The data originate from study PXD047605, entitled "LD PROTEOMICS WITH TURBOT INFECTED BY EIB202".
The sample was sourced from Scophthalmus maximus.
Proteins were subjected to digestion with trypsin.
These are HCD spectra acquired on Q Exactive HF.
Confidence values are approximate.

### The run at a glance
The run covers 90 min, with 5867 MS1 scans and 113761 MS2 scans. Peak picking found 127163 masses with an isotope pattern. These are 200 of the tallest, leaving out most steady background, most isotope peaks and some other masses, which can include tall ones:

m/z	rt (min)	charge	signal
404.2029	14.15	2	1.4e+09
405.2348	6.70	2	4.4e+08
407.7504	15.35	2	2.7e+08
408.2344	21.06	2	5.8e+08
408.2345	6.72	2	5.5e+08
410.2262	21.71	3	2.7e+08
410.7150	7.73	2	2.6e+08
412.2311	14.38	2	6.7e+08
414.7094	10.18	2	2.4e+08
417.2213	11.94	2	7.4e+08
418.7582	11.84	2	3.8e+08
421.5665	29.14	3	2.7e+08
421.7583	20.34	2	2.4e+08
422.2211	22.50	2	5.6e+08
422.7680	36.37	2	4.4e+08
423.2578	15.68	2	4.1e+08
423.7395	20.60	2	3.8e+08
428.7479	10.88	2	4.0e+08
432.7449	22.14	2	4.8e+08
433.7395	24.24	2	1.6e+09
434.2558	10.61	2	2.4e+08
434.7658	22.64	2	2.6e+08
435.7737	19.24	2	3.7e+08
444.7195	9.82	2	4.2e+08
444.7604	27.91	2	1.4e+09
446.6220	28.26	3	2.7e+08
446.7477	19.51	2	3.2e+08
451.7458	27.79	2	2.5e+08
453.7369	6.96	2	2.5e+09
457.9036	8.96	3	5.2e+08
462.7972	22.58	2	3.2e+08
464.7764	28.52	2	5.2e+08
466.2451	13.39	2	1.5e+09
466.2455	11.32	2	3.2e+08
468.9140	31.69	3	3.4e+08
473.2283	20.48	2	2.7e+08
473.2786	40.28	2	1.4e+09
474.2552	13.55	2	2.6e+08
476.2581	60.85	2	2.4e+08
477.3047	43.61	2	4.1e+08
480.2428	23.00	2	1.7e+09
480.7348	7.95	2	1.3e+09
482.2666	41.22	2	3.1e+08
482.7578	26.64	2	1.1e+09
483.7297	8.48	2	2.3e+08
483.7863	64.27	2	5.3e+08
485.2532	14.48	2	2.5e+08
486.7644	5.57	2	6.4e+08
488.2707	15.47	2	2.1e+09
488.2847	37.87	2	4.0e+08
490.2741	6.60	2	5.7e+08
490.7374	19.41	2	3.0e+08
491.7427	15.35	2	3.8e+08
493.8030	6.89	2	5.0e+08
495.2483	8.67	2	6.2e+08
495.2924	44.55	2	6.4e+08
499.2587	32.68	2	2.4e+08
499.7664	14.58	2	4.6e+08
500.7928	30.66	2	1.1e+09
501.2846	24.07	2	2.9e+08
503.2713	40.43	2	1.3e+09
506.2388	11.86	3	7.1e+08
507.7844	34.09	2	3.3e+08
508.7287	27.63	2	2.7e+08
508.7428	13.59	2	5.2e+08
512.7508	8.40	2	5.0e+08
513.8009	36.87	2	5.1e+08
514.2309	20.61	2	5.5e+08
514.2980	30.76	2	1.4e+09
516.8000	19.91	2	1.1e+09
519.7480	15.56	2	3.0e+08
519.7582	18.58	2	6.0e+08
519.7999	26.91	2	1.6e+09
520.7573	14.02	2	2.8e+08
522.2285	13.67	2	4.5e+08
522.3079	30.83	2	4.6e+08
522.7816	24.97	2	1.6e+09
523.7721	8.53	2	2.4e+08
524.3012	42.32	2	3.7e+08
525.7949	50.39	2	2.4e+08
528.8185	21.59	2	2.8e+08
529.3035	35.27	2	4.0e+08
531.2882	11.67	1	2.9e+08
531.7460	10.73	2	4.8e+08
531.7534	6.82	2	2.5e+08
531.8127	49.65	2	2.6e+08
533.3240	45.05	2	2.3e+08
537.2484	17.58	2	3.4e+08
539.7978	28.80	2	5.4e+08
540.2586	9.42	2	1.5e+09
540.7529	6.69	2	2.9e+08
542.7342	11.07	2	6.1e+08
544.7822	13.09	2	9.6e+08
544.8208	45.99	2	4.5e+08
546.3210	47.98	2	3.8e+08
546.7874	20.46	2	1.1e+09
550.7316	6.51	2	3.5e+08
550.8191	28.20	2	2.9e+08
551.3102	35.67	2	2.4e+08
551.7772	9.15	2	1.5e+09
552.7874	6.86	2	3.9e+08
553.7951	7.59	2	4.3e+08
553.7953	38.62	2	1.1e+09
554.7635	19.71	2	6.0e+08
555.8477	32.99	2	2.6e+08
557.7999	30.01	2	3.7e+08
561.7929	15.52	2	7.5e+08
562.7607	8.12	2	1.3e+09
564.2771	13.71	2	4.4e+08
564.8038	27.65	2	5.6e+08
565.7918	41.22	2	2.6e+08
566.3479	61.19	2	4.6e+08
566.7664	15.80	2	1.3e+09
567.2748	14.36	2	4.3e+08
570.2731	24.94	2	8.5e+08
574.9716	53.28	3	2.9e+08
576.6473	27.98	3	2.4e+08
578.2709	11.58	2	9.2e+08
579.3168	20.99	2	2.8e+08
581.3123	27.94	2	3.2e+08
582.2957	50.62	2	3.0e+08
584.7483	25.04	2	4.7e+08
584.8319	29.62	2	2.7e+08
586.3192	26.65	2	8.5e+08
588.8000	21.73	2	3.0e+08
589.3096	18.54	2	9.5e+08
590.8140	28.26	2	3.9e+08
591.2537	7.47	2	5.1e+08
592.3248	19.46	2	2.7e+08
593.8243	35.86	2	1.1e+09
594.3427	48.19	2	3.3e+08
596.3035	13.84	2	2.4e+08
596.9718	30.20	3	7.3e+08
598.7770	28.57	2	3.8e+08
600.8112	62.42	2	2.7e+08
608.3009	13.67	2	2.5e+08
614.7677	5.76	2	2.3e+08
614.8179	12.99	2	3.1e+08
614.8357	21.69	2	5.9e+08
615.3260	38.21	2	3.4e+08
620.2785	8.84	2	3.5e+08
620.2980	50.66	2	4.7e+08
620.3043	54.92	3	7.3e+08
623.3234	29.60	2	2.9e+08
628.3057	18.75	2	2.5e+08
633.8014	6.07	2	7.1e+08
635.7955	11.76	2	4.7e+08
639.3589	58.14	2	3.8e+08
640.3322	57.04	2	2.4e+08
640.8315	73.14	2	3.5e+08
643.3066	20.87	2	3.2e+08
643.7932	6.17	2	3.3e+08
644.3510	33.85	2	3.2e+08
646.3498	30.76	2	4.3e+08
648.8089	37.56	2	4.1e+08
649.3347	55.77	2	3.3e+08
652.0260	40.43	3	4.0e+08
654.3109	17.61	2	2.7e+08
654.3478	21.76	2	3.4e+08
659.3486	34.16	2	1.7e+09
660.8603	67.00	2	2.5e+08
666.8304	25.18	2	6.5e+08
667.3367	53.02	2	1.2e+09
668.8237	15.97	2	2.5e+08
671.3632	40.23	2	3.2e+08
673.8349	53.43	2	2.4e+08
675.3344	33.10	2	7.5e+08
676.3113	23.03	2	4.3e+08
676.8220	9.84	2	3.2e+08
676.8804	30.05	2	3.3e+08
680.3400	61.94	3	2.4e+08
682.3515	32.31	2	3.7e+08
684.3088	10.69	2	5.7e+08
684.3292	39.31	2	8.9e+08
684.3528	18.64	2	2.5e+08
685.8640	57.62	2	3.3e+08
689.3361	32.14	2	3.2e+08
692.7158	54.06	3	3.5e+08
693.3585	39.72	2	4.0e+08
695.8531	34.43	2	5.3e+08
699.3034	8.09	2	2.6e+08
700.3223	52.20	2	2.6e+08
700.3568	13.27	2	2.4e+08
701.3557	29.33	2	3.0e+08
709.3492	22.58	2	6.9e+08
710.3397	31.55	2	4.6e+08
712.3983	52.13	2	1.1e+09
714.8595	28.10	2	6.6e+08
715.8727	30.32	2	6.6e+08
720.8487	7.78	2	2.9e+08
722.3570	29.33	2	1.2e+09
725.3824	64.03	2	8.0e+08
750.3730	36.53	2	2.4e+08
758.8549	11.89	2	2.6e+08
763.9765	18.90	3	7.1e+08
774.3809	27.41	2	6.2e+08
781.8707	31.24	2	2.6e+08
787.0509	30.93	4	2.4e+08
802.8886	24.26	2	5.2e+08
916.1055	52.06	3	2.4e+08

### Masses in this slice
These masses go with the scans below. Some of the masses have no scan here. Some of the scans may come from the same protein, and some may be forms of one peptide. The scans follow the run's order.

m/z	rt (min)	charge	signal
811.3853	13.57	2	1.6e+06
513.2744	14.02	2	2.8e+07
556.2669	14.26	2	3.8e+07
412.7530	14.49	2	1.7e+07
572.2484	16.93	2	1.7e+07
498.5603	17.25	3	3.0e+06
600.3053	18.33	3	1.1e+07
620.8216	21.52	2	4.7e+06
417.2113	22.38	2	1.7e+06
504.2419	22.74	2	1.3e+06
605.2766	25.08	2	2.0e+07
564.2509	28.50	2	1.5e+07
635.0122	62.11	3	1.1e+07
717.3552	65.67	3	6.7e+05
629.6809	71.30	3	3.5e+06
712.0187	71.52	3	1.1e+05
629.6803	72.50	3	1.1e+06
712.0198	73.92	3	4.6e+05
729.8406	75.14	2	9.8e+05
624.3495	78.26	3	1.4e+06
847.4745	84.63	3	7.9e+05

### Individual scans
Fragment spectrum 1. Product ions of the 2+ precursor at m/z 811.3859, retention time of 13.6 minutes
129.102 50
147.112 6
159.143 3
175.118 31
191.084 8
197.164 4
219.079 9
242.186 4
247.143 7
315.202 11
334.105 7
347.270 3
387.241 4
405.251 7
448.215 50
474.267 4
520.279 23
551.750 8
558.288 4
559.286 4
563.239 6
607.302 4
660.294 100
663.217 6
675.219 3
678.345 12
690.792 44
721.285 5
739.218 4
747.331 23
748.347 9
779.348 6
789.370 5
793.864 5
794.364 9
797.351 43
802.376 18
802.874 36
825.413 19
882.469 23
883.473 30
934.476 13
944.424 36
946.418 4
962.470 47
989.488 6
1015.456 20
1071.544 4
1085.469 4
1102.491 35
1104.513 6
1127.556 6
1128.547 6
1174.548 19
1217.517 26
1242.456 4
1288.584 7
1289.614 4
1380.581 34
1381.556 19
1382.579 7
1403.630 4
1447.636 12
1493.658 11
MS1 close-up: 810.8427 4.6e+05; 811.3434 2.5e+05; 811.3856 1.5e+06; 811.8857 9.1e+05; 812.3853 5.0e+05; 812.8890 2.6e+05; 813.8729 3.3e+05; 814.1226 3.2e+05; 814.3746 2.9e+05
Peak assignments: y1 +R (175.118), y4 +TGD (448.215), y5 +D (563.239), y6 +P (660.294), y7 +H (797.351), y8 +F (944.424), y9 +A (1015.456), y10 +S (1102.491), y10++ (551.750), y11 +D (1217.517), y12 +Y (1380.581), y12++ (690.792), y13 +L (1493.658), y13++ (747.331), b2 +KL (242.186), b3 +Y (405.251), b4 +D (520.279), b5 +S (607.302), b6 +A (678.345), b7 +F (825.413), b8 +H (962.470), b10 +PD (1174.548), b13 +TGD (1447.636), y7-H2O (779.348), y10-NH3 (1085.469), b3-H2O (387.241), a8 (934.476), precursor-H2O++ (802.376), precursor-NH3++ (802.874)
Candidates:
#1 KLYDSAFHPDTGDR (confidence 0.99)
Another precursor seems to contribute: M(ox)ADC(cam)GGMPQVDQPAK (2+), giving y1 (147.112), b2 (219.079), y3 (315.202), b3 (334.105), y5 (558.288), b7 (739.218), y8 (882.469), y11 (1127.556)

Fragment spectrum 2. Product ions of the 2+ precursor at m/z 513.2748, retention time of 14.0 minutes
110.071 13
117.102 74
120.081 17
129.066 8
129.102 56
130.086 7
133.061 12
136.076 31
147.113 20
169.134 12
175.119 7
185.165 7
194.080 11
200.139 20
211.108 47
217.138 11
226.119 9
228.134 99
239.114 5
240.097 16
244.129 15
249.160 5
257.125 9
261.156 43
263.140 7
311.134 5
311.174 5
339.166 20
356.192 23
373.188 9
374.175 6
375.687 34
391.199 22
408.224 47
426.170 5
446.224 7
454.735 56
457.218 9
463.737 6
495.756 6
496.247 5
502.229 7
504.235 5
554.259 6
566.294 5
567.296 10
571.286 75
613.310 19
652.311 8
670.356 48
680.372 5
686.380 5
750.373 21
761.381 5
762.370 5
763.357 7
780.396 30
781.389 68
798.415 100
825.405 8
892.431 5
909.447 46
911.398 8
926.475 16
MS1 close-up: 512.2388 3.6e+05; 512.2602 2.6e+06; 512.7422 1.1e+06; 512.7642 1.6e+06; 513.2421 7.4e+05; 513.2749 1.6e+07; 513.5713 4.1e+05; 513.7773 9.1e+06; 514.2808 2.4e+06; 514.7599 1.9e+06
Peak assignments: y1 +K (147.113), y2 +N (261.156), y3 +F (408.224), y4 +Y (571.286), y5 +V (670.356), y6 +Q (798.415), y7 +Q (926.475), y7++ (463.737), b2 +VQ (228.134), b3 +Q (356.192), y1-H2O (129.102), y1-NH3 (130.086), y2-NH3 (244.129), y3-NH3 (391.199), y4-NH3 (554.259), y6-NH3 (781.389), y7-NH3 (909.447), b2-NH3 (211.108), b3-NH3 (339.166), a2 (200.139), internal QQ (257.125), internal VY (263.140), imm F (120.081), imm Y (136.076)
Candidates:
#1 VQQVYFNK (confidence 0.99)

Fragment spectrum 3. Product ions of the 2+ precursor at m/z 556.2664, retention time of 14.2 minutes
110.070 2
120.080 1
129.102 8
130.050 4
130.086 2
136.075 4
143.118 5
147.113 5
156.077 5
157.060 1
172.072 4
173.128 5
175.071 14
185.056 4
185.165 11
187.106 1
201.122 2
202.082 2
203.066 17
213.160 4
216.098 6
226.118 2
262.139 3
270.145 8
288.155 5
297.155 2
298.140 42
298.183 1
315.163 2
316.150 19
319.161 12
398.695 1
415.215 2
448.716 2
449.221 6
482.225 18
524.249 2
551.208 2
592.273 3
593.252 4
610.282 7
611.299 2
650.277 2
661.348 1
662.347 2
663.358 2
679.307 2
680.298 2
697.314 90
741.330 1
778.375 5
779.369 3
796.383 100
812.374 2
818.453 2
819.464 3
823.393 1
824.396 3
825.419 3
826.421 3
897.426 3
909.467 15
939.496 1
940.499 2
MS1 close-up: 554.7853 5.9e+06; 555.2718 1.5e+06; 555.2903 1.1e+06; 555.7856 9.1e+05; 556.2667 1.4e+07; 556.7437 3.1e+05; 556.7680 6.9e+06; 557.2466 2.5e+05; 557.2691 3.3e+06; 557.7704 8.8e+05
Peak assignments: y1 +K (147.113), y2 +D (262.139), y3 +G (319.161), y4 +Y (482.225), y5 +Q (610.282), y6 +S (697.314), y7 +V (796.383), y7++ (398.695), y8 +I (909.467), b2 +DS (203.066), b3 +I (316.150), b4 +V (415.215), y1-H2O (129.102), y1-NH3 (130.086), y5-H2O (592.273), y5-NH3 (593.252), y6-H2O (679.307), y7-H2O (778.375), b2-H2O (185.056), b3-H2O (298.140), a2 (175.071), a3 (288.155), internal SI-CO (173.128), internal IV-CO (185.165), internal VS (187.106), internal SI (201.122), internal IV (213.160), internal SQ (216.098), internal VSQ-H2O (297.155), internal VSQ (315.163), imm Y (136.075)
Candidates:
#1 DSIVSQYGDK (confidence 0.99)

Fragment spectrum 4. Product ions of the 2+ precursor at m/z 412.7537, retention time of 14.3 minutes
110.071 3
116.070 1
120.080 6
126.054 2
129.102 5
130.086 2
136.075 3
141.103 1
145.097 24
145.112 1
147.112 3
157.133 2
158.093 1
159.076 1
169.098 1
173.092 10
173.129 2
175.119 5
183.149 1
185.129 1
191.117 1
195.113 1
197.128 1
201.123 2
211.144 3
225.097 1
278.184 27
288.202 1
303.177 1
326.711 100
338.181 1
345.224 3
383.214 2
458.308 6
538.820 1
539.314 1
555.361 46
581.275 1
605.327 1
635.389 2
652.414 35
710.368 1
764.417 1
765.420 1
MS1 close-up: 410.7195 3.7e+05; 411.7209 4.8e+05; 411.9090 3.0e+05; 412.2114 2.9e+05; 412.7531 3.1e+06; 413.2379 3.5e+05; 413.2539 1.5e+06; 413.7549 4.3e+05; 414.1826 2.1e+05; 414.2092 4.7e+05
Peak assignments: y1 +R (175.119), y3 +VA (345.224), y4 +L (458.308), y5 +P (555.361), y5++ (278.184), y6 +P (652.414), y6++ (326.711), b2 +TA (173.092), y1-NH3 (158.093), y6-NH3 (635.389), a2 (145.097), internal AP-CO (141.103), internal AP (169.098), internal PL-CO (183.149), internal PP (195.113), internal PL (211.144)
Candidates:
#1 TAPPLVAR (confidence 0.99)

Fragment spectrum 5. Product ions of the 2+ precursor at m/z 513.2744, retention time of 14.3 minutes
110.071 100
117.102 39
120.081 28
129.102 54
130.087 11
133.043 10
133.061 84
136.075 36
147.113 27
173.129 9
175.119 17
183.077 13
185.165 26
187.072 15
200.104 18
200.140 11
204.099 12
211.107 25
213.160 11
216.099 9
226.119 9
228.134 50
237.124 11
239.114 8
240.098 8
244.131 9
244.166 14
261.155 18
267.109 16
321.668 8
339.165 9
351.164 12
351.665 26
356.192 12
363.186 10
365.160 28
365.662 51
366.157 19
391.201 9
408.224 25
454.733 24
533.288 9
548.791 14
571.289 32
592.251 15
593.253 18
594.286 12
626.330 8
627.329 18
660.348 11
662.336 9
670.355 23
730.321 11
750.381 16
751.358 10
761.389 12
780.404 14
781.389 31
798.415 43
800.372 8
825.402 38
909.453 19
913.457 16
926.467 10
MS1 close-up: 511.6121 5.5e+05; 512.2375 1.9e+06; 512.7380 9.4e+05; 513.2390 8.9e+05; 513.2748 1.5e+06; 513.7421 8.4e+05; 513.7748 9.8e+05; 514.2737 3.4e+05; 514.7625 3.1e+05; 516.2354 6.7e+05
Same precursor as scan 2 and at about the same time. The peaks in common include scan 2's b3, y1, y2, y3, y4, y5, y6 and y7.
Peak assignments: y1 +K (147.113), y2 +N (261.155), y3 +F (408.224), y4 +Y (571.289), y5 +V (670.355), y6 +Q (798.415), y7 +Q (926.467), b2 +VQ (228.134), b3 +Q (356.192), y1-H2O (129.102), y1-NH3 (130.087), y2-NH3 (244.131), y3-NH3 (391.201), y6-NH3 (781.389), y7-NH3 (909.453), b2-NH3 (211.107), b3-NH3 (339.165), a2 (200.140), imm F (120.081), imm Y (136.075)
Candidates:
#1 VQQVYFNK (confidence 0.99)

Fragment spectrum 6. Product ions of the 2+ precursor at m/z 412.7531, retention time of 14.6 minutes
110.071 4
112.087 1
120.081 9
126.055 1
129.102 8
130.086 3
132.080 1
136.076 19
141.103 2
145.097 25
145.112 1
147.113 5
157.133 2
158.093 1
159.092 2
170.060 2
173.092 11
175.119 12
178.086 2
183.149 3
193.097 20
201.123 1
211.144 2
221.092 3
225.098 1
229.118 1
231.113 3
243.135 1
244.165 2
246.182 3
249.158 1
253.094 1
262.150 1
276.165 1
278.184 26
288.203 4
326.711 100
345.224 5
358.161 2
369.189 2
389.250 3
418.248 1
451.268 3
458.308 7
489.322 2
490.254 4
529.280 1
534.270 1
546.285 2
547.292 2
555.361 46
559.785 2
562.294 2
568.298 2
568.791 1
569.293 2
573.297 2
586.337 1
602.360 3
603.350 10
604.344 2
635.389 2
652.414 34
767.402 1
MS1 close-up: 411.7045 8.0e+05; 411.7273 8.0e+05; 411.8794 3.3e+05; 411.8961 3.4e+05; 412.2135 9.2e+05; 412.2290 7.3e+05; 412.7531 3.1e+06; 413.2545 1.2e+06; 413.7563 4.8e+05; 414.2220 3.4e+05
Same precursor as scan 4 and at about the same time. Recurring here: that scan's b2, y1, y3, y4, y5, y5++, y6 and y6++.
Peak assignments: y1 +R (175.119), y3 +VA (345.224), y4 +L (458.308), y5 +P (555.361), y5++ (278.184), y6 +P (652.414), y6++ (326.711), b2 +TA (173.092), y1-NH3 (158.093), y6-NH3 (635.389), a2 (145.097), internal PL-CO (183.149), internal PL (211.144), imm R-NH3 (112.087)
Candidates:
#1 TAPPLVAR (confidence 0.99)

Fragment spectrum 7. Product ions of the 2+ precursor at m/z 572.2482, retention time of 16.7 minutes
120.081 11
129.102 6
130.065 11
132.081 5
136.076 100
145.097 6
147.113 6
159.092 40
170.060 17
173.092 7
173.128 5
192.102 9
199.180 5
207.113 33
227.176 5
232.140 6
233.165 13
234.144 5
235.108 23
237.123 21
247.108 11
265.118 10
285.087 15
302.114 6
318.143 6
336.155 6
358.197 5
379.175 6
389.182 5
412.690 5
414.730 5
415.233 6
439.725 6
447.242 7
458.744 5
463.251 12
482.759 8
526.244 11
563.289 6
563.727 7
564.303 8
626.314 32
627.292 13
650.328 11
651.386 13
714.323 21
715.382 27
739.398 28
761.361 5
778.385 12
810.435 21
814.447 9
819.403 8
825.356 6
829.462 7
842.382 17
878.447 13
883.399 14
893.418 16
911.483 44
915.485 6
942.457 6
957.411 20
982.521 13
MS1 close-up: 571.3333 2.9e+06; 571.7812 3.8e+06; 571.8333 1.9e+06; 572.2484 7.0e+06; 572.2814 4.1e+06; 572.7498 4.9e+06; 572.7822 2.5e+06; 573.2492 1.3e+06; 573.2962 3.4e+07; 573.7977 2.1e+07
Peak assignments: y2 +GR (232.140), y3 +M(ox) (379.175), y4 +F (526.244), y5 +T (627.292), y6 +S (714.323), y7 +Q (842.382), y8 +D (957.411), b2 +WD (302.114), y5-CH4SO (563.289), y6-CH4SO (650.328), y7-CH4SO (778.385), y7-NH3 (825.356), y7-H2O++ (412.690), imm F (120.081), imm W (159.092)
Candidates:
#1 WDQSTFM(ox)GR (confidence 0.99)

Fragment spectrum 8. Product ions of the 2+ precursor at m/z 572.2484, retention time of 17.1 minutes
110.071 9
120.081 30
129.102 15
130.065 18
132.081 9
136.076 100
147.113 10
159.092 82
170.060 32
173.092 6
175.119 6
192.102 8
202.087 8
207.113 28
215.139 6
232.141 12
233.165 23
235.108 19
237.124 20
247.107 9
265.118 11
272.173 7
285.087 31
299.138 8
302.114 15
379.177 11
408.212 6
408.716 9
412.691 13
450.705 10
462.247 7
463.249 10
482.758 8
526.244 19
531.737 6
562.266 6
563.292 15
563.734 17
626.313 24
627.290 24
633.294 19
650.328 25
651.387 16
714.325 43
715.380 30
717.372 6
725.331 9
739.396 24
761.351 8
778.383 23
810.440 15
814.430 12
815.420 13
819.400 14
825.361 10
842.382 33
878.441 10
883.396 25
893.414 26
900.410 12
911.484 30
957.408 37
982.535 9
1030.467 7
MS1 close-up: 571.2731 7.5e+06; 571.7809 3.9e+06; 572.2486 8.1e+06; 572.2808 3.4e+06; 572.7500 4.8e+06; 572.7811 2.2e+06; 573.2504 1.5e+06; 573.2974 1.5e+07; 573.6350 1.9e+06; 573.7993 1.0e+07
The same precursor as scan 7 and at about the same time. The peaks in common include scan 7's b2, y2, y3, y4, y5, y6, y7 and y8.
Peak assignments: y1 +R (175.119), y2 +G (232.141), y3 +M(ox) (379.177), y4 +F (526.244), y5 +T (627.290), y6 +S (714.325), y7 +Q (842.382), y8 +D (957.408), b2 +WD (302.114), y4-CH4SO (462.247), y5-CH4SO (563.292), y6-CH4SO (650.328), y7-CH4SO (778.383), y7-NH3 (825.361), y7-H2O++ (412.691), y8-CH4SO (893.414), precursor-NH3++ (563.734), imm F (120.081), imm W (159.092)
Candidates:
#1 WDQSTFM(ox)GR (confidence 0.99)

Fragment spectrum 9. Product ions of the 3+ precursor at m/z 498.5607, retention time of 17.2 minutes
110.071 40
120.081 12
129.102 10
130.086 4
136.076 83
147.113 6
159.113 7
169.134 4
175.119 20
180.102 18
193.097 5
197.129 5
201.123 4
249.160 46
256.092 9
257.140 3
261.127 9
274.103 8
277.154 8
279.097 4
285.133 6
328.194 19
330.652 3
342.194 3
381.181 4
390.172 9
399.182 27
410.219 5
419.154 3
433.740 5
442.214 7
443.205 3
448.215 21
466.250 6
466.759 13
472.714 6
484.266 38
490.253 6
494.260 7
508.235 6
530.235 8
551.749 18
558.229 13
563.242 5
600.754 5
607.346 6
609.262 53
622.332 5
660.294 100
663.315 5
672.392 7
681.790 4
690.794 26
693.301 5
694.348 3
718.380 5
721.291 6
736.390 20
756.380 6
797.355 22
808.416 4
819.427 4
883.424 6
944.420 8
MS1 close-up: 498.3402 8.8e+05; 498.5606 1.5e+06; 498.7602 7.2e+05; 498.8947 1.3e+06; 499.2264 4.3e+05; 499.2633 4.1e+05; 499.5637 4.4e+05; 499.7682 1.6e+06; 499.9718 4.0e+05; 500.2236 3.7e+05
Compared with scan 1, the neutral mass is about 128.10 Da lighter. Shared peaks include that scan's y1, y4, y5, y6, y7, y8, y10++ and y12++. Moved by the same mass: that scan's b3 to 277.154 (b2 here).
Peak assignments: y1 +R (175.119), y4 +TGD (448.215), y5 +D (563.242), y6 +P (660.294), y6++ (330.652), y7 +H (797.355), y7++ (399.182), y8 +F (944.420), y8++ (472.714), y9++ +A (508.235), y10++ +S (551.749), y11++ +D (609.262), y12++ +Y (690.794), b2 +LY (277.154), y7-H2O++ (390.172), y11-NH3++ (600.754), y12-H2O++ (681.790), a2 (249.160), internal DSA-H2O (256.092), internal FH-CO (257.140), internal DSA (274.103), internal YD (279.097), internal FH (285.133), internal SAFH (443.205), imm H (110.071), imm F (120.081), imm Y (136.076)
Candidates:
#1 LYDSAFHPDTGDR (confidence 0.99)
Another precursor seems to contribute: LM(ox)EILM(ox)SK (2+), giving y1 (147.113), b2 (261.127), y3 (381.181), y5 (607.346), y6 (736.390), y7 (883.424)

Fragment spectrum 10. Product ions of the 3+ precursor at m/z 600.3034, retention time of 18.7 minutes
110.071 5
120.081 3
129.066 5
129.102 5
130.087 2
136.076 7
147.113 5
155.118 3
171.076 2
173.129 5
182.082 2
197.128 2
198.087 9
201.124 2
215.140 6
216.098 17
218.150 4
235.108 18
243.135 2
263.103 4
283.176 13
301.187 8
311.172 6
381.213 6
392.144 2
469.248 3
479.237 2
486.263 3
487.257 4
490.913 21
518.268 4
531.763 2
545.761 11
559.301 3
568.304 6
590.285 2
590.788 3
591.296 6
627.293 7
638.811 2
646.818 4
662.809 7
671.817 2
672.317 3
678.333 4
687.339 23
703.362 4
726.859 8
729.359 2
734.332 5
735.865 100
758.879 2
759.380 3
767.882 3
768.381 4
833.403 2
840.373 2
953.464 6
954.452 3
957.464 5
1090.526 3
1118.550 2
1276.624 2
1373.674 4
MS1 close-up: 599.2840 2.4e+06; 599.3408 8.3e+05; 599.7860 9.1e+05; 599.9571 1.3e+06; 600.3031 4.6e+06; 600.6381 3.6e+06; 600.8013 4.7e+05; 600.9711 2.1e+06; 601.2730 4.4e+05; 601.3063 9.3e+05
Peak assignments: y1 +K (147.113), y2 +A (218.150), y3 +Y (381.213), y4 +H (518.268), y9 (1118.550), y11 +GT (1276.624), y11++ (638.811), y12 +P (1373.674), y12++ (687.339), y13++ +P (735.865), b2 +AG (129.066), b3 +S (216.098), y1-H2O (129.102), y1-NH3 (130.087), y2-NH3 (201.124), y12-H2O++ (678.333), y13-H2O++ (726.859), b3-H2O (198.087), b4-H2O (311.172), internal YA (235.108), imm H (110.071), imm Y (136.076)
Candidates:
#1 AGSLPPGTTEEQLHYAK (confidence 0.99)

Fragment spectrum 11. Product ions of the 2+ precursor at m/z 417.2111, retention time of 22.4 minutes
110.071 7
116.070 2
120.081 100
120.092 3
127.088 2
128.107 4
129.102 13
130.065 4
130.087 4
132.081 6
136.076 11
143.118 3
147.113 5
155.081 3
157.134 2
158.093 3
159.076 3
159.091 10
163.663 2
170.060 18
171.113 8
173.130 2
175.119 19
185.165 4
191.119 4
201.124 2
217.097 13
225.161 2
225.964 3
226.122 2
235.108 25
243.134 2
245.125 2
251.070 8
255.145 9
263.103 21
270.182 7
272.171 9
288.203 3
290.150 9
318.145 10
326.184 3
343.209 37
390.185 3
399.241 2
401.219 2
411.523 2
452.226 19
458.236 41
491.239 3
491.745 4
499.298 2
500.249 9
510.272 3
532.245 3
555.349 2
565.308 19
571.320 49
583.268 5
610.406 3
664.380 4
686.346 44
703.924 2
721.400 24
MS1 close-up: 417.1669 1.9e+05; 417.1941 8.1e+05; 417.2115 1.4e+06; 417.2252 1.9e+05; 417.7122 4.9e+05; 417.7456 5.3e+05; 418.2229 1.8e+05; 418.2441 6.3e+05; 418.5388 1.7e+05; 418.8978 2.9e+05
Peak assignments: y1 +R (175.119), y2 +P (272.171), y3 +A (343.209), y4 +D (458.236), y5 +I (571.320), y6 +D (686.346), b2 +FD (263.103), y1-NH3 (158.093), y2-NH3 (255.145), y3-NH3 (326.184), a2 (235.108), imm F (120.081)
Candidates:
#1 FDIDAPR (confidence 0.99)

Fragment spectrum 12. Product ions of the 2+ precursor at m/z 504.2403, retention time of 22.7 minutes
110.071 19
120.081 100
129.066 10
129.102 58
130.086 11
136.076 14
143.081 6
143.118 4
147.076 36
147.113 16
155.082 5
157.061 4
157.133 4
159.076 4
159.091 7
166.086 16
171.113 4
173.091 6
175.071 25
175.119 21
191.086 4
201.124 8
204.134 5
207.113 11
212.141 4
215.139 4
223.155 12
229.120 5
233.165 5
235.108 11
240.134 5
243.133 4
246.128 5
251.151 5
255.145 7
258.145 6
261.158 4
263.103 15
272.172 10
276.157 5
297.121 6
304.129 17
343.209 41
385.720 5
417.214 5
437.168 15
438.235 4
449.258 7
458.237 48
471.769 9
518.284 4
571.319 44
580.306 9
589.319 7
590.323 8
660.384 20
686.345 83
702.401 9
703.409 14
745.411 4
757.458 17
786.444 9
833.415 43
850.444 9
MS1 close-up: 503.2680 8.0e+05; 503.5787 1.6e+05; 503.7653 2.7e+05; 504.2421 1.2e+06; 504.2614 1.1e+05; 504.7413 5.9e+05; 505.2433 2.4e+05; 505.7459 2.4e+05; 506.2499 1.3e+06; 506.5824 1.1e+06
Relative to scan 11, this peptide measures about 174.06 Da heavier. Recurring here: that scan's y1, y2, y3, y4, y5 and y6. Moved by the same mass: scan 11's b2 to 437.168 (b4 here).
Peak assignments: y1 +R (175.119), y2 +P (272.172), y3 +A (343.209), y4 +D (458.237), y5 +I (571.319), y6 +D (686.345), y7 +F (833.415), y7++ (417.214), b2 +SS (175.071), b4 +FD (437.168), y2-NH3 (255.145), b2-H2O (157.061), b3-H2O (304.129), a2 (147.076), internal DI-CO (201.124), internal SF-CO (207.113), internal DI (229.120), internal SF (235.108), internal FD (263.103), imm F (120.081)
Candidates:
#1 SSFDIDAPR (confidence 0.90)

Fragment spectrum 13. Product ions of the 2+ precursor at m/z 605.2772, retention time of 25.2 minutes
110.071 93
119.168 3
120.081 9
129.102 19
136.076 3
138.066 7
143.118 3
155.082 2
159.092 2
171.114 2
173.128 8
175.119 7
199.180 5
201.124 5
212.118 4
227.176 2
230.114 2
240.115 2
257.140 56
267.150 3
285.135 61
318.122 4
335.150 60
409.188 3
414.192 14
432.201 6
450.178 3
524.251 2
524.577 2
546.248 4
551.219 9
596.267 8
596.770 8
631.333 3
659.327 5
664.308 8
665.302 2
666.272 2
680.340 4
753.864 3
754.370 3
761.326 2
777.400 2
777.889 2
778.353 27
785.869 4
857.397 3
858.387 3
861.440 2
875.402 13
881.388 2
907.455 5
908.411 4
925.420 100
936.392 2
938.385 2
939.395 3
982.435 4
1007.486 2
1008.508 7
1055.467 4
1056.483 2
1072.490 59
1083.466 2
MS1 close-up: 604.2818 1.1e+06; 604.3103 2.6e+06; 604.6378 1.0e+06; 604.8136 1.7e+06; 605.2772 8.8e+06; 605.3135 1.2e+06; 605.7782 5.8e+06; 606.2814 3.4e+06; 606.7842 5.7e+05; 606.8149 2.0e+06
Peak assignments: y1 +R (175.119), y2 +C(cam) (335.150), y3 +D (450.178), y4 +T (551.219), y5 +I (664.308), y6 +N (778.353), y7 +F (925.420), y8 +F (1072.490), b2 +HF (285.135), b3 +F (432.201), b4 +N (546.248), b5 +I (659.327), b7 +TD (875.402), y2-NH3 (318.122), y6-NH3 (761.326), y8-NH3 (1055.467), b3-H2O (414.192), b7-H2O (857.397), b7-NH3 (858.387), a2 (257.140), a5 (631.333), precursor-H2O++ (596.267), precursor-NH3++ (596.770), internal FFN (409.188), imm H (110.071), imm F (120.081)
Candidates:
#1 HFFNITDC(cam)R (confidence 0.99)

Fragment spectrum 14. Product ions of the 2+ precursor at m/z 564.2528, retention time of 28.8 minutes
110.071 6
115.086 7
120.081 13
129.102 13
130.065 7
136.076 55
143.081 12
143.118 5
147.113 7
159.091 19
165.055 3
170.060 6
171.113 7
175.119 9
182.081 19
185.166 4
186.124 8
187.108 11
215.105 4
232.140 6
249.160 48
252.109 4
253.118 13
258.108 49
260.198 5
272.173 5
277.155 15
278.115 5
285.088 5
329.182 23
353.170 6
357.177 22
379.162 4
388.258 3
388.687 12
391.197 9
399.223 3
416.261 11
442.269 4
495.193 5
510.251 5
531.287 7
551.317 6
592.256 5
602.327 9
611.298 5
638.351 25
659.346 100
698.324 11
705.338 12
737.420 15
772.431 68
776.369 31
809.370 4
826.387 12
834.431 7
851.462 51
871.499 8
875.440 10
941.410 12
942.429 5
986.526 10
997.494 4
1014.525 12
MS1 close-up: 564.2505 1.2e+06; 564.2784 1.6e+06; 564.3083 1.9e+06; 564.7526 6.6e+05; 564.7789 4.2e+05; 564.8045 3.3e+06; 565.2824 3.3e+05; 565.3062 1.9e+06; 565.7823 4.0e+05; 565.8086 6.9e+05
Compared with scan 7, the neutral mass is about 15.99 Da lighter. Shared peaks include scan 7's y2. Moved by the same mass: scan 7's y4 to 510.251, y5 to 611.298, y6 to 698.324, y7 to 826.387, y8 to 941.410.
Peak assignments: y1 +R (175.119), y2 +G (232.140), y4 +FM (510.251), y5 +T (611.298), y6 +S (698.324), y7 +Q (826.387), y8 +D (941.410), y7-NH3 (809.370), imm F (120.081), imm W (159.091)
Candidates:
#1 WDQSTFMGR (confidence 0.90)
Another precursor seems to contribute: LYNVSYQLK (2+), giving y1 (147.113), y2 (260.198), b2 (277.155), y3 (388.258), b3 (391.197), y4 (551.317), y5 (638.351), y6 (737.420), y7 (851.462), y8 (1014.525)

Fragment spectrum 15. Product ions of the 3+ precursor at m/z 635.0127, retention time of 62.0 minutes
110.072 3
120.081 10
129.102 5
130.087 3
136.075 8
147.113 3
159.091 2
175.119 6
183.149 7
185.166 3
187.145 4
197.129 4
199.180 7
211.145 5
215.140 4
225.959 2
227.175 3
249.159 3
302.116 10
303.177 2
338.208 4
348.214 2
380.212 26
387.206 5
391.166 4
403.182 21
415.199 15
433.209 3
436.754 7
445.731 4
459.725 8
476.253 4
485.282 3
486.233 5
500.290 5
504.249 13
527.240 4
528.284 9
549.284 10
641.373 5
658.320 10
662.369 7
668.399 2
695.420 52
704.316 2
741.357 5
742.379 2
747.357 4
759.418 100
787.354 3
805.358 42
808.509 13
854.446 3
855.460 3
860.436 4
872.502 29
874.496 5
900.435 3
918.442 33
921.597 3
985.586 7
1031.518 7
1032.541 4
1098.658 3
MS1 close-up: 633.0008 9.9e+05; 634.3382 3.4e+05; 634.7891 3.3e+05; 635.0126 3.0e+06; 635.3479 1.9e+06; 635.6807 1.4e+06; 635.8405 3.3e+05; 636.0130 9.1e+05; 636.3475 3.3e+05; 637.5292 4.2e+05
Peak assignments: y1 +R (175.119), y2 +Q (303.177), y4 +VM(ox) (549.284), y5 +I (662.369), y6 +P (759.418), y6++ (380.212), y7 +L (872.502), y7++ (436.754), y8 +I (985.586), b2 +IT (215.140), b8 (805.358), b9 +I (918.442), b10 +I (1031.518), y4-CH4SO (485.282), y6-CH4SO (695.420), y6-CH4SO++ (348.214), y7-CH4SO (808.509), b2-H2O (197.129), b8-H2O (787.354), b9-H2O (900.435), a2 (187.145), internal LP-CO (183.149), internal II-CO (199.180), internal LP (211.145), internal II (227.175)
Candidates:
#1 ITMAAPGM(diox)IILPIVM(ox)QR (confidence 0.60)
#2 ITM(diox)AAPGMIILPIVM(ox)QR (confidence 0.25)
The fragments leave the site open.

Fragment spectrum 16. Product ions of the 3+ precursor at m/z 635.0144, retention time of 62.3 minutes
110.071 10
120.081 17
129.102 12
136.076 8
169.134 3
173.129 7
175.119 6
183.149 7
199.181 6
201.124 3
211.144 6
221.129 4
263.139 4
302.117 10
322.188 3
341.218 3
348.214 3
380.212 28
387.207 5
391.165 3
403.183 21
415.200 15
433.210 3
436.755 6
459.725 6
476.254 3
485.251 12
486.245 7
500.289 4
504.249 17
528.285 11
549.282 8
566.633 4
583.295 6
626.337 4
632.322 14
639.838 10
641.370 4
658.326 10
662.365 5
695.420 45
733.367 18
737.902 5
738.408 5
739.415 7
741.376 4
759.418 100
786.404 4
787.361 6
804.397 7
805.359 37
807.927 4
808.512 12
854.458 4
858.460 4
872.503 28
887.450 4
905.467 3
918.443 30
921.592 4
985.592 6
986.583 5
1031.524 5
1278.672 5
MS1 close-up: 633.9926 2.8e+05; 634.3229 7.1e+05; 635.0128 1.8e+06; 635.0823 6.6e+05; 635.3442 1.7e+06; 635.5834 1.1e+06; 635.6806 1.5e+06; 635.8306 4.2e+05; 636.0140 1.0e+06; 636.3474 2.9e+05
Peak assignments: y1 +R (175.119), y4 +VM(ox)Q (549.282), y5 +I (662.365), y6 +P (759.418), y6++ (380.212), y7 +L (872.503), y7++ (436.755), y8 +I (985.592), b8 (805.359), b9 +I (918.443), b10 +I (1031.524), y6-CH4SO (695.420), y6-CH4SO++ (348.214), y8-CH4SO (921.592)
Candidates:
#1 ITMAAPGM(diox)IILPIVM(ox)QR (confidence 0.30)
#2 ITM(diox)AAPGMIILPIVM(ox)QR (confidence 0.10)
The fragments leave the site open.

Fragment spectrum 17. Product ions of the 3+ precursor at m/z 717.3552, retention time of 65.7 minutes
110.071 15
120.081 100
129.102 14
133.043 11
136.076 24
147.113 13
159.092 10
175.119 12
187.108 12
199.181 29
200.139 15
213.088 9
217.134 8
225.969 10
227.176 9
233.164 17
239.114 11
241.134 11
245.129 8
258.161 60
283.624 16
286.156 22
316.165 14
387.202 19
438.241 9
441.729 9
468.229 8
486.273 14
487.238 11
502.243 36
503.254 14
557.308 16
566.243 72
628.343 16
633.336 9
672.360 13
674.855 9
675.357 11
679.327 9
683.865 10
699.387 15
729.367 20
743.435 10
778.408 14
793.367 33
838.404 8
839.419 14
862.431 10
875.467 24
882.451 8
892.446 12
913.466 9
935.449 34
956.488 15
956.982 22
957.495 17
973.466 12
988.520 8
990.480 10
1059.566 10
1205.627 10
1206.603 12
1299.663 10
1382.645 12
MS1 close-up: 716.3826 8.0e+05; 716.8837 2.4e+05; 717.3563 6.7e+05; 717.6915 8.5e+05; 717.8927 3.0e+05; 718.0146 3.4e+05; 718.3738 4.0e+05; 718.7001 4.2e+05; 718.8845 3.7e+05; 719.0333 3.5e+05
Peak assignments: y1 +R (175.119), y4 +PM(ox)M(ox) (566.243), y4++ (283.624), y5 +I (679.327), y6 +N (793.367), y7 +V (892.446), b2 +WV (286.156), b6 (672.360), y4-CH4SO (502.243), y6-CH4SO (729.367), a2 (258.161), internal PFA (316.165), internal PFAA (387.202), internal PFAAV (486.273), internal C(cam)VNI (487.238), internal PFAAVA (557.308), imm F (120.081), imm C(cam) (133.043), imm W (159.092)
Candidates:
#1 WVPFAAVAAANC(cam)VNIPM(ox)M(ox)R (confidence 0.90)

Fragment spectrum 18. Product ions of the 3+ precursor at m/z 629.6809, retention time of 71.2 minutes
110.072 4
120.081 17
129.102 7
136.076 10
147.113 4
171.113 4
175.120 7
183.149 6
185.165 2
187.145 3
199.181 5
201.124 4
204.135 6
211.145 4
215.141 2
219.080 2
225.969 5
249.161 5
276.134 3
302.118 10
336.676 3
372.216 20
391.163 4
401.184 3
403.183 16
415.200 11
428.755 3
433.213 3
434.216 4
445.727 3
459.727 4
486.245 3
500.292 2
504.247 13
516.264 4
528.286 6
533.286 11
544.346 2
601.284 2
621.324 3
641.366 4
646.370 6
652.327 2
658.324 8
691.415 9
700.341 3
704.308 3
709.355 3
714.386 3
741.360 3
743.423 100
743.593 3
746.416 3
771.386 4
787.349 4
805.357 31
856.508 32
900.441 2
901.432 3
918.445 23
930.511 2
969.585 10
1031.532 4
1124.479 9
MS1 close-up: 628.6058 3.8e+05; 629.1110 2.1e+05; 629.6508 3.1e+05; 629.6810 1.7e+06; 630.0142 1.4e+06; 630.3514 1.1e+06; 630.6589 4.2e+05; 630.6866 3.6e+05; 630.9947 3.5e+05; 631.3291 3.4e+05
Peak assignments: y1 +R (175.120), y3 +MQ (434.216), y4 +V (533.286), y5 +I (646.370), y6 +P (743.423), y6++ (372.216), y7 +L (856.508), y7++ (428.755), y8 +I (969.585), b2 +IT (215.141), b4 +M(ox)A (433.213), b5 +A (504.247), b7 +PG (658.324), b8 +M(ox) (805.357), b9 +I (918.445), b10 +I (1031.532), y4-NH3 (516.264), b4-H2O (415.200), b5-H2O (486.245), b8-CH4SO (741.360), b8-H2O (787.349), b9-H2O (900.441), a2 (187.145), internal LP-CO (183.149), internal LP (211.145), internal M(ox)A (219.080), internal PGM(ox) (302.118), internal TM(ox)AA (391.163), internal PGM(ox)II (528.286), internal PGM(ox)IIL (641.366)
Candidates:
#1 ITM(ox)AAPGM(ox)IILPIVMQR (confidence 0.99)

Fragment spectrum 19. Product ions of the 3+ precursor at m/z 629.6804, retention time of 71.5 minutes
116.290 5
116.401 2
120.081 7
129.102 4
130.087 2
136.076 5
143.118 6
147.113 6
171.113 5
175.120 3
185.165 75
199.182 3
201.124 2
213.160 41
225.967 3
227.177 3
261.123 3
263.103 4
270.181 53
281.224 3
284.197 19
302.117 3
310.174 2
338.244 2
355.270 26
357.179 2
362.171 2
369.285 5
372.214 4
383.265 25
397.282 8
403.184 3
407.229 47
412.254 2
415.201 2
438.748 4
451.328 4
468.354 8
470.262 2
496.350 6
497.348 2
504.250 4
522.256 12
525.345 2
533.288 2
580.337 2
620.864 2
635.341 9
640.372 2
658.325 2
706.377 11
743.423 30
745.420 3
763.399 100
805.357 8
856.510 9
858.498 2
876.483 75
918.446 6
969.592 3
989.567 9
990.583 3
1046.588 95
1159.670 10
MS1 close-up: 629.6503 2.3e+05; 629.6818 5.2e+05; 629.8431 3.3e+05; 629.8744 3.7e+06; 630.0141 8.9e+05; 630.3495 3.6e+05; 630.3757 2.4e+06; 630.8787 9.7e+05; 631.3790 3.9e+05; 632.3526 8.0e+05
Same precursor as scan 18 and at about the same time. Recurring here: scan 18's b8, b9, y1, y4, y6, y6++, y7 and y8.
Peak assignments: y1 +R (175.120), y4 +VMQ (533.288), y6 +PI (743.423), y6++ (372.214), y7 +L (856.510), y8 +I (969.592), b3 +ITM(ox) (362.171), b5 +AA (504.250), b7 +PG (658.325), b8 +M(ox) (805.357), b9 +I (918.446), b4-H2O (415.201)
Candidates:
#1 ITM(ox)AAPGM(ox)IILPIVMQR (confidence 0.90)

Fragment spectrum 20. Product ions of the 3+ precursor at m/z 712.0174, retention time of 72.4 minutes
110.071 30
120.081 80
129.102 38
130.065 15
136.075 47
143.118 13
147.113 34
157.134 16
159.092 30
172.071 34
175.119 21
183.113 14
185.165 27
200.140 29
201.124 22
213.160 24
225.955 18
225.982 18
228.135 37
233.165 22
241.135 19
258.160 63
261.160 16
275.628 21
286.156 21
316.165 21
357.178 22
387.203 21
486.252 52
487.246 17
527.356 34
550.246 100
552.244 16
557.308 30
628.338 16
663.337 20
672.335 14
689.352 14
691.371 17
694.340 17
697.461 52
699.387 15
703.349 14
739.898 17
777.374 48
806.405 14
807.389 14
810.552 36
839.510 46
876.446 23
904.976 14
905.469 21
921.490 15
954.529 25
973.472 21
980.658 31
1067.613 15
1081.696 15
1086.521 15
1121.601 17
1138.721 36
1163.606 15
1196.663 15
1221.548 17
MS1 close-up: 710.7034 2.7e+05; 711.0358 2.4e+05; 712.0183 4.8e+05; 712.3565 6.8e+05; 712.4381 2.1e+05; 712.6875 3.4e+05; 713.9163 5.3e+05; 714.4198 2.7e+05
Compared with scan 17, this peptide measures about 16.01 Da lighter. Shared peaks include that scan's b2 and y1. Moved by the same mass: scan 17's y7 to 876.446.
Peak assignments: y1 +R (175.119), y4 +PM(ox)M (550.246), y4++ (275.628), y5 +I (663.337), y6 +N (777.374), y7 +V (876.446), y10 +ANC(cam) (1221.548), b2 +WV (286.156), y4-CH4SO (486.252), y9-CH4SO (1086.521), a2 (258.160), internal PFA (316.165), internal PFAA (387.203), internal PFAAVA (557.308), imm F (120.081), imm W (159.092)
Candidates:
#1 WVPFAAVAAANC(cam)VNIPM(ox)MR (confidence 0.50)
#2 WVPFAAVAAANC(cam)VNIPMM(ox)R (confidence 0.35)
The fragments leave the site open.

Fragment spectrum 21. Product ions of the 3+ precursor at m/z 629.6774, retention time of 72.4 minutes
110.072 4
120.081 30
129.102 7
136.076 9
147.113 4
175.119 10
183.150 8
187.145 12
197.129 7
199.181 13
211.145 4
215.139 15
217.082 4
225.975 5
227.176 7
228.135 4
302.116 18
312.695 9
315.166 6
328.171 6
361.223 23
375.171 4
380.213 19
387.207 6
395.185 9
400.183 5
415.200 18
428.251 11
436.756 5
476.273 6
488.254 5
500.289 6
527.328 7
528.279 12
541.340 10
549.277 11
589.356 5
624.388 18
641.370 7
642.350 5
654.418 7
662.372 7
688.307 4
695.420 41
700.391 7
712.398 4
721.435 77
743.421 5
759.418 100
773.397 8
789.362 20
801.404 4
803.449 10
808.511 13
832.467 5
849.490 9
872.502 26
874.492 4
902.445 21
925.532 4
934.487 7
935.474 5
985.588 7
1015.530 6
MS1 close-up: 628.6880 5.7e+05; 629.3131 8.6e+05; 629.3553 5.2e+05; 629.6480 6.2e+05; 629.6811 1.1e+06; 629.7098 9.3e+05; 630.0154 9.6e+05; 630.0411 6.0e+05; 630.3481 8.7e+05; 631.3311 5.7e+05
Peak assignments: y1 +R (175.119), y4 +VM(ox)Q (549.277), y5 +I (662.372), y6 +P (759.418), y6++ (380.213), y7 +L (872.502), y7++ (436.756), y8 +I (985.588), y12++ (700.391), b2 +IT (215.139), b5 +MAA (488.254), b8 +PGM(ox) (789.362), b9 +I (902.445), b10 +I (1015.530), y6-CH4SO (695.420), b2-H2O (197.129), b3-H2O (328.171), a2 (187.145), internal PGM(ox) (302.116), internal VM(ox)Q (375.171), internal PGM(ox)I (415.200), internal PGM(ox)IIL (641.370)
Candidates:
#1 ITMAAPGM(ox)IILPIVM(ox)QR (confidence 0.99)
Another precursor seems to contribute: TDVTYPAGFMDVISIEK (3+), giving y1 (147.113), b2 (217.082), y4 (476.273), y5 (589.356), y7 (803.449), y8 (934.487)

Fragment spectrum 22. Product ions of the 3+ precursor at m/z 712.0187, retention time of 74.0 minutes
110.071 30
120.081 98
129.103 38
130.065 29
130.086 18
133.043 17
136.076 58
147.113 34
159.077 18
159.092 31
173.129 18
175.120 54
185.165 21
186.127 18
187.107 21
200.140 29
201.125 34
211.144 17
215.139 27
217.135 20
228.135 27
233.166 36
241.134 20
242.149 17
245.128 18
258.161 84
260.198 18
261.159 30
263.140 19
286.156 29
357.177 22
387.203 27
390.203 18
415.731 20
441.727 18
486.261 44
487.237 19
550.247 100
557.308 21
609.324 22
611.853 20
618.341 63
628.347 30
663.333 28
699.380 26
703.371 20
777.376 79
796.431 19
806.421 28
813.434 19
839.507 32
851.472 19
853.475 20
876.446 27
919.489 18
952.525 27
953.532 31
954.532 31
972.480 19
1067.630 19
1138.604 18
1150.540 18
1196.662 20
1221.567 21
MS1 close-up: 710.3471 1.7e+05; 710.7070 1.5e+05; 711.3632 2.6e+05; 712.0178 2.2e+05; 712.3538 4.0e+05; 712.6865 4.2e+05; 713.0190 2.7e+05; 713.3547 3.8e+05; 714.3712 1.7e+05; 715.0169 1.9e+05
Peak assignments: y1 +R (175.120), y4 +PM(ox)M (550.247), y5 +I (663.333), y6 +N (777.376), y7 +V (876.446), y10 +ANC(cam) (1221.567), b2 +WV (286.156), y8-CH4SO (972.480), a2 (258.161), internal AAV (242.149), internal PFAA (387.203), internal C(cam)VNI (487.237), internal PFAAVA (557.308), imm F (120.081), imm C(cam) (133.043), imm W (159.092)
Candidates:
#1 WVPFAAVAAANC(cam)VNIPM(ox)MR (confidence 0.45)
#2 WVPFAAVAAANC(cam)VNIPMM(ox)R (confidence 0.45)
The fragments leave the site open.

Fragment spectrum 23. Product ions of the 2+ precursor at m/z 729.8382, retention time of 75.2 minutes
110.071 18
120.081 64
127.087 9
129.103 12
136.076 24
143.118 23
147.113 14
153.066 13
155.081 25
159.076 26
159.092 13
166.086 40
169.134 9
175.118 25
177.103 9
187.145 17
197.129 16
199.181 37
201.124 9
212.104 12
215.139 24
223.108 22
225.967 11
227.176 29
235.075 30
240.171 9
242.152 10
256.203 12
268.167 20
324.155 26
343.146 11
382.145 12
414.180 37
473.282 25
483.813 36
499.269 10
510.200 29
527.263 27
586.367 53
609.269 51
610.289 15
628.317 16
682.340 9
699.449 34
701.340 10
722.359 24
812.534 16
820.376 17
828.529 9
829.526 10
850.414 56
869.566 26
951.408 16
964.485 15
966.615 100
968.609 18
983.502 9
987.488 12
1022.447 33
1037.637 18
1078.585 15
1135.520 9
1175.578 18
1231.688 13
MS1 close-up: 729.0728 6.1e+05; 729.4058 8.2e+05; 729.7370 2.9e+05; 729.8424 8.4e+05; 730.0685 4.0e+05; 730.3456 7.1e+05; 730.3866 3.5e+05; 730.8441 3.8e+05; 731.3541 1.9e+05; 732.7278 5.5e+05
Peak assignments: y1 +F (166.086), y2 +G (223.108), y3 +T (324.155), y9 (850.414), b2 +M(ox)S (235.075), b3 +F (382.145), b4 +Q (510.200), b5 +V (609.269), b8 +PGG (820.376), b9 +M (951.408), b10 +A (1022.447), b11 +I (1135.520), internal PGG (212.104), internal PGGM (343.146), internal PGGMA (414.180), internal PGGMAI (527.263), imm F (120.081)
Candidates:
#1 M(ox)SFQVPGGMAITGF (confidence 0.99)

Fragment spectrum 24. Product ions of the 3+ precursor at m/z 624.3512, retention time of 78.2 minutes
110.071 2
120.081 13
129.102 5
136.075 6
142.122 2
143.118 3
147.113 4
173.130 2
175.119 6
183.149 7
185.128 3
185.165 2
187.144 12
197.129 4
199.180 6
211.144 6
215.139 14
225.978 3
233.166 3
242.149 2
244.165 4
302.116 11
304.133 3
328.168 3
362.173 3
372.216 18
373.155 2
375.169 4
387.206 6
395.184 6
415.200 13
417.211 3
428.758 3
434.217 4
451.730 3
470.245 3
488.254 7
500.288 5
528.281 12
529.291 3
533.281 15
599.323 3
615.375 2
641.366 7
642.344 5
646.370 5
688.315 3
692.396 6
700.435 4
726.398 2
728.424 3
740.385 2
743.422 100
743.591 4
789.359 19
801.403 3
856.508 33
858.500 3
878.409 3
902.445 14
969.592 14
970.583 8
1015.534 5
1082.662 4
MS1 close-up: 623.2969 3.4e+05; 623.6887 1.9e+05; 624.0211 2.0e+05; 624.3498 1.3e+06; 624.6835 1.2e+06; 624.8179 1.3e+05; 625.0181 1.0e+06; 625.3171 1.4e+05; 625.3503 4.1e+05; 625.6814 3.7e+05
Against scan 21, this peptide measures about 15.98 Da lighter. The peaks in common include scan 21's b2, b5, b8, b9, b10 and y1. Moved by the same mass, divided by the ion's charge: that scan's y6 to 743.422, y6++ to 372.216, y7 to 856.508, y7++ to 428.758, y8 to 969.592.
Peak assignments: y1 +R (175.119), y3 +MQ (434.217), y4 +V (533.281), y5 +I (646.370), y6 +P (743.422), y6++ (372.216), y7 +L (856.508), y7++ (428.758), y8 +I (969.592), y9 +I (1082.662), y12++ +PGM(ox) (692.396), b2 +IT (215.139), b4 +MA (417.211), b5 +A (488.254), b8 +PGM(ox) (789.359), b9 +I (902.445), b10 +I (1015.534), y6-NH3 (726.398), b2-H2O (197.129), b3-H2O (328.168), b5-H2O (470.245), a2 (187.144), internal LP-CO (183.149), internal LP (211.144), internal PGM(ox) (302.116), internal TMA (304.133), internal APGM(ox) (373.155), internal TMAA (375.169), internal PGM(ox)I (415.200), internal PGM(ox)II (528.281), internal PGM(ox)IIL (641.366)
Candidates:
#1 ITMAAPGM(ox)IILPIVMQR (confidence 0.99)

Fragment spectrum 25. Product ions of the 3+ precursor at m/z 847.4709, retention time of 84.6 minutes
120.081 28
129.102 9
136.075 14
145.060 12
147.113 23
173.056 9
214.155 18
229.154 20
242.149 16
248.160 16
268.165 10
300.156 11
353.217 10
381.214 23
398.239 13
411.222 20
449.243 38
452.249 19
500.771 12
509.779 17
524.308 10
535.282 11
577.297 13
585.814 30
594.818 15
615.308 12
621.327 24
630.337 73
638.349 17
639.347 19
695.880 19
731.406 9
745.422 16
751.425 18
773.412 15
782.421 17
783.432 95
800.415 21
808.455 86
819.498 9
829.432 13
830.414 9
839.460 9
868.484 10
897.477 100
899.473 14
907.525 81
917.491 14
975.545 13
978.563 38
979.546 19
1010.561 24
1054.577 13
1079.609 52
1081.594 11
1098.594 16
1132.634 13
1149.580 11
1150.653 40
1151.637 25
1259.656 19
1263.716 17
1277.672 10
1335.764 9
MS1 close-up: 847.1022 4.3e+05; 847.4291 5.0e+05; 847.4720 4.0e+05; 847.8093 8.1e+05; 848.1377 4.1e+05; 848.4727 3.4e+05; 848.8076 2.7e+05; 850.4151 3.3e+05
Peak assignments: y1 +K (147.113), y2 +T (248.160), y3 +Y (411.222), y4 +L (524.308), y5 +N (638.349), y6 +L (751.425), y7 +G (808.455), y8 +V (907.525), y9 +A (978.563), y10 +T (1079.609), y11 +A (1150.653), y12 +L (1263.716), b2 +QI (242.149), b4 +GV (398.239), b7 +AYI (745.422), b13 (1277.672), y1-H2O (129.102), y5-NH3 (621.327), y11-H2O (1132.634), y17-NH3++ (839.460), b4-NH3 (381.214), b5-NH3 (452.249), b6-NH3 (615.308), b13-H2O (1259.656), a2 (214.155), imm Y (136.075)
Candidates:
#1 QIGVAYITATSTALATAVGLNLYTK (confidence 0.99)

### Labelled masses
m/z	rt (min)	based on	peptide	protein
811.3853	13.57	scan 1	KLYDSAFHPDTGDR	SFXN2
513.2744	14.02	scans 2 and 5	VQQVYFNK	SFXN2
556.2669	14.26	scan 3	DSIVSQYGDK	SFXN2
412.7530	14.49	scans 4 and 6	TAPPLVAR	SFXN2
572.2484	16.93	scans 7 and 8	WDQSTFM(ox)GR	SFXN2
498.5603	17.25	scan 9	LYDSAFHPDTGDR	SFXN2
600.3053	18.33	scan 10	AGSLPPGTTEEQLHYAK	SFXN2
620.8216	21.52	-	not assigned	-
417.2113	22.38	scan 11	FDIDAPR	SFXN2
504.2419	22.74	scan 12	SSFDIDAPR	SFXN2
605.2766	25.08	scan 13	HFFNITDC(cam)R	SFXN2
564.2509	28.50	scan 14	WDQSTFMGR	SFXN2
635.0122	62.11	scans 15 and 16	ITMAAPGM(diox)IILPIVM(ox)QR (site uncertain)	SFXN2
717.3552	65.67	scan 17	WVPFAAVAAANC(cam)VNIPM(ox)M(ox)R	SFXN2
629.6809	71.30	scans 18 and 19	ITM(ox)AAPGM(ox)IILPIVMQR	SFXN2
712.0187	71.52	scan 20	WVPFAAVAAANC(cam)VNIPM(ox)MR (site uncertain)	SFXN2
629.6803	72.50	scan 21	ITMAAPGM(ox)IILPIVM(ox)QR	SFXN2
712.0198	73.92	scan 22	WVPFAAVAAANC(cam)VNIPM(ox)MR (site uncertain)	SFXN2
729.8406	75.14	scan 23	M(ox)SFQVPGGMAITGF	SFXN2
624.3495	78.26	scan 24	ITMAAPGM(ox)IILPIVMQR	SFXN2
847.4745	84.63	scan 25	QIGVAYITATSTALATAVGLNLYTK	SFXN2

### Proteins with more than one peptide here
- Scans 1, 2, 3, 4, 5, 6, 7, 8, 9, 10, 11, 12, 13, 14, 15, 17, 18, 19, 20, 21, 22, 23, 24 and 25: 14 peptides of Sidoreflexin (SFXN2, A0A8D3CWA8). These scans cover residues 4-21, 24-32, 53-83, 90-103, 143-194, 231-247 and 305-322 of its 324 residues. Scan 16 may belong here too.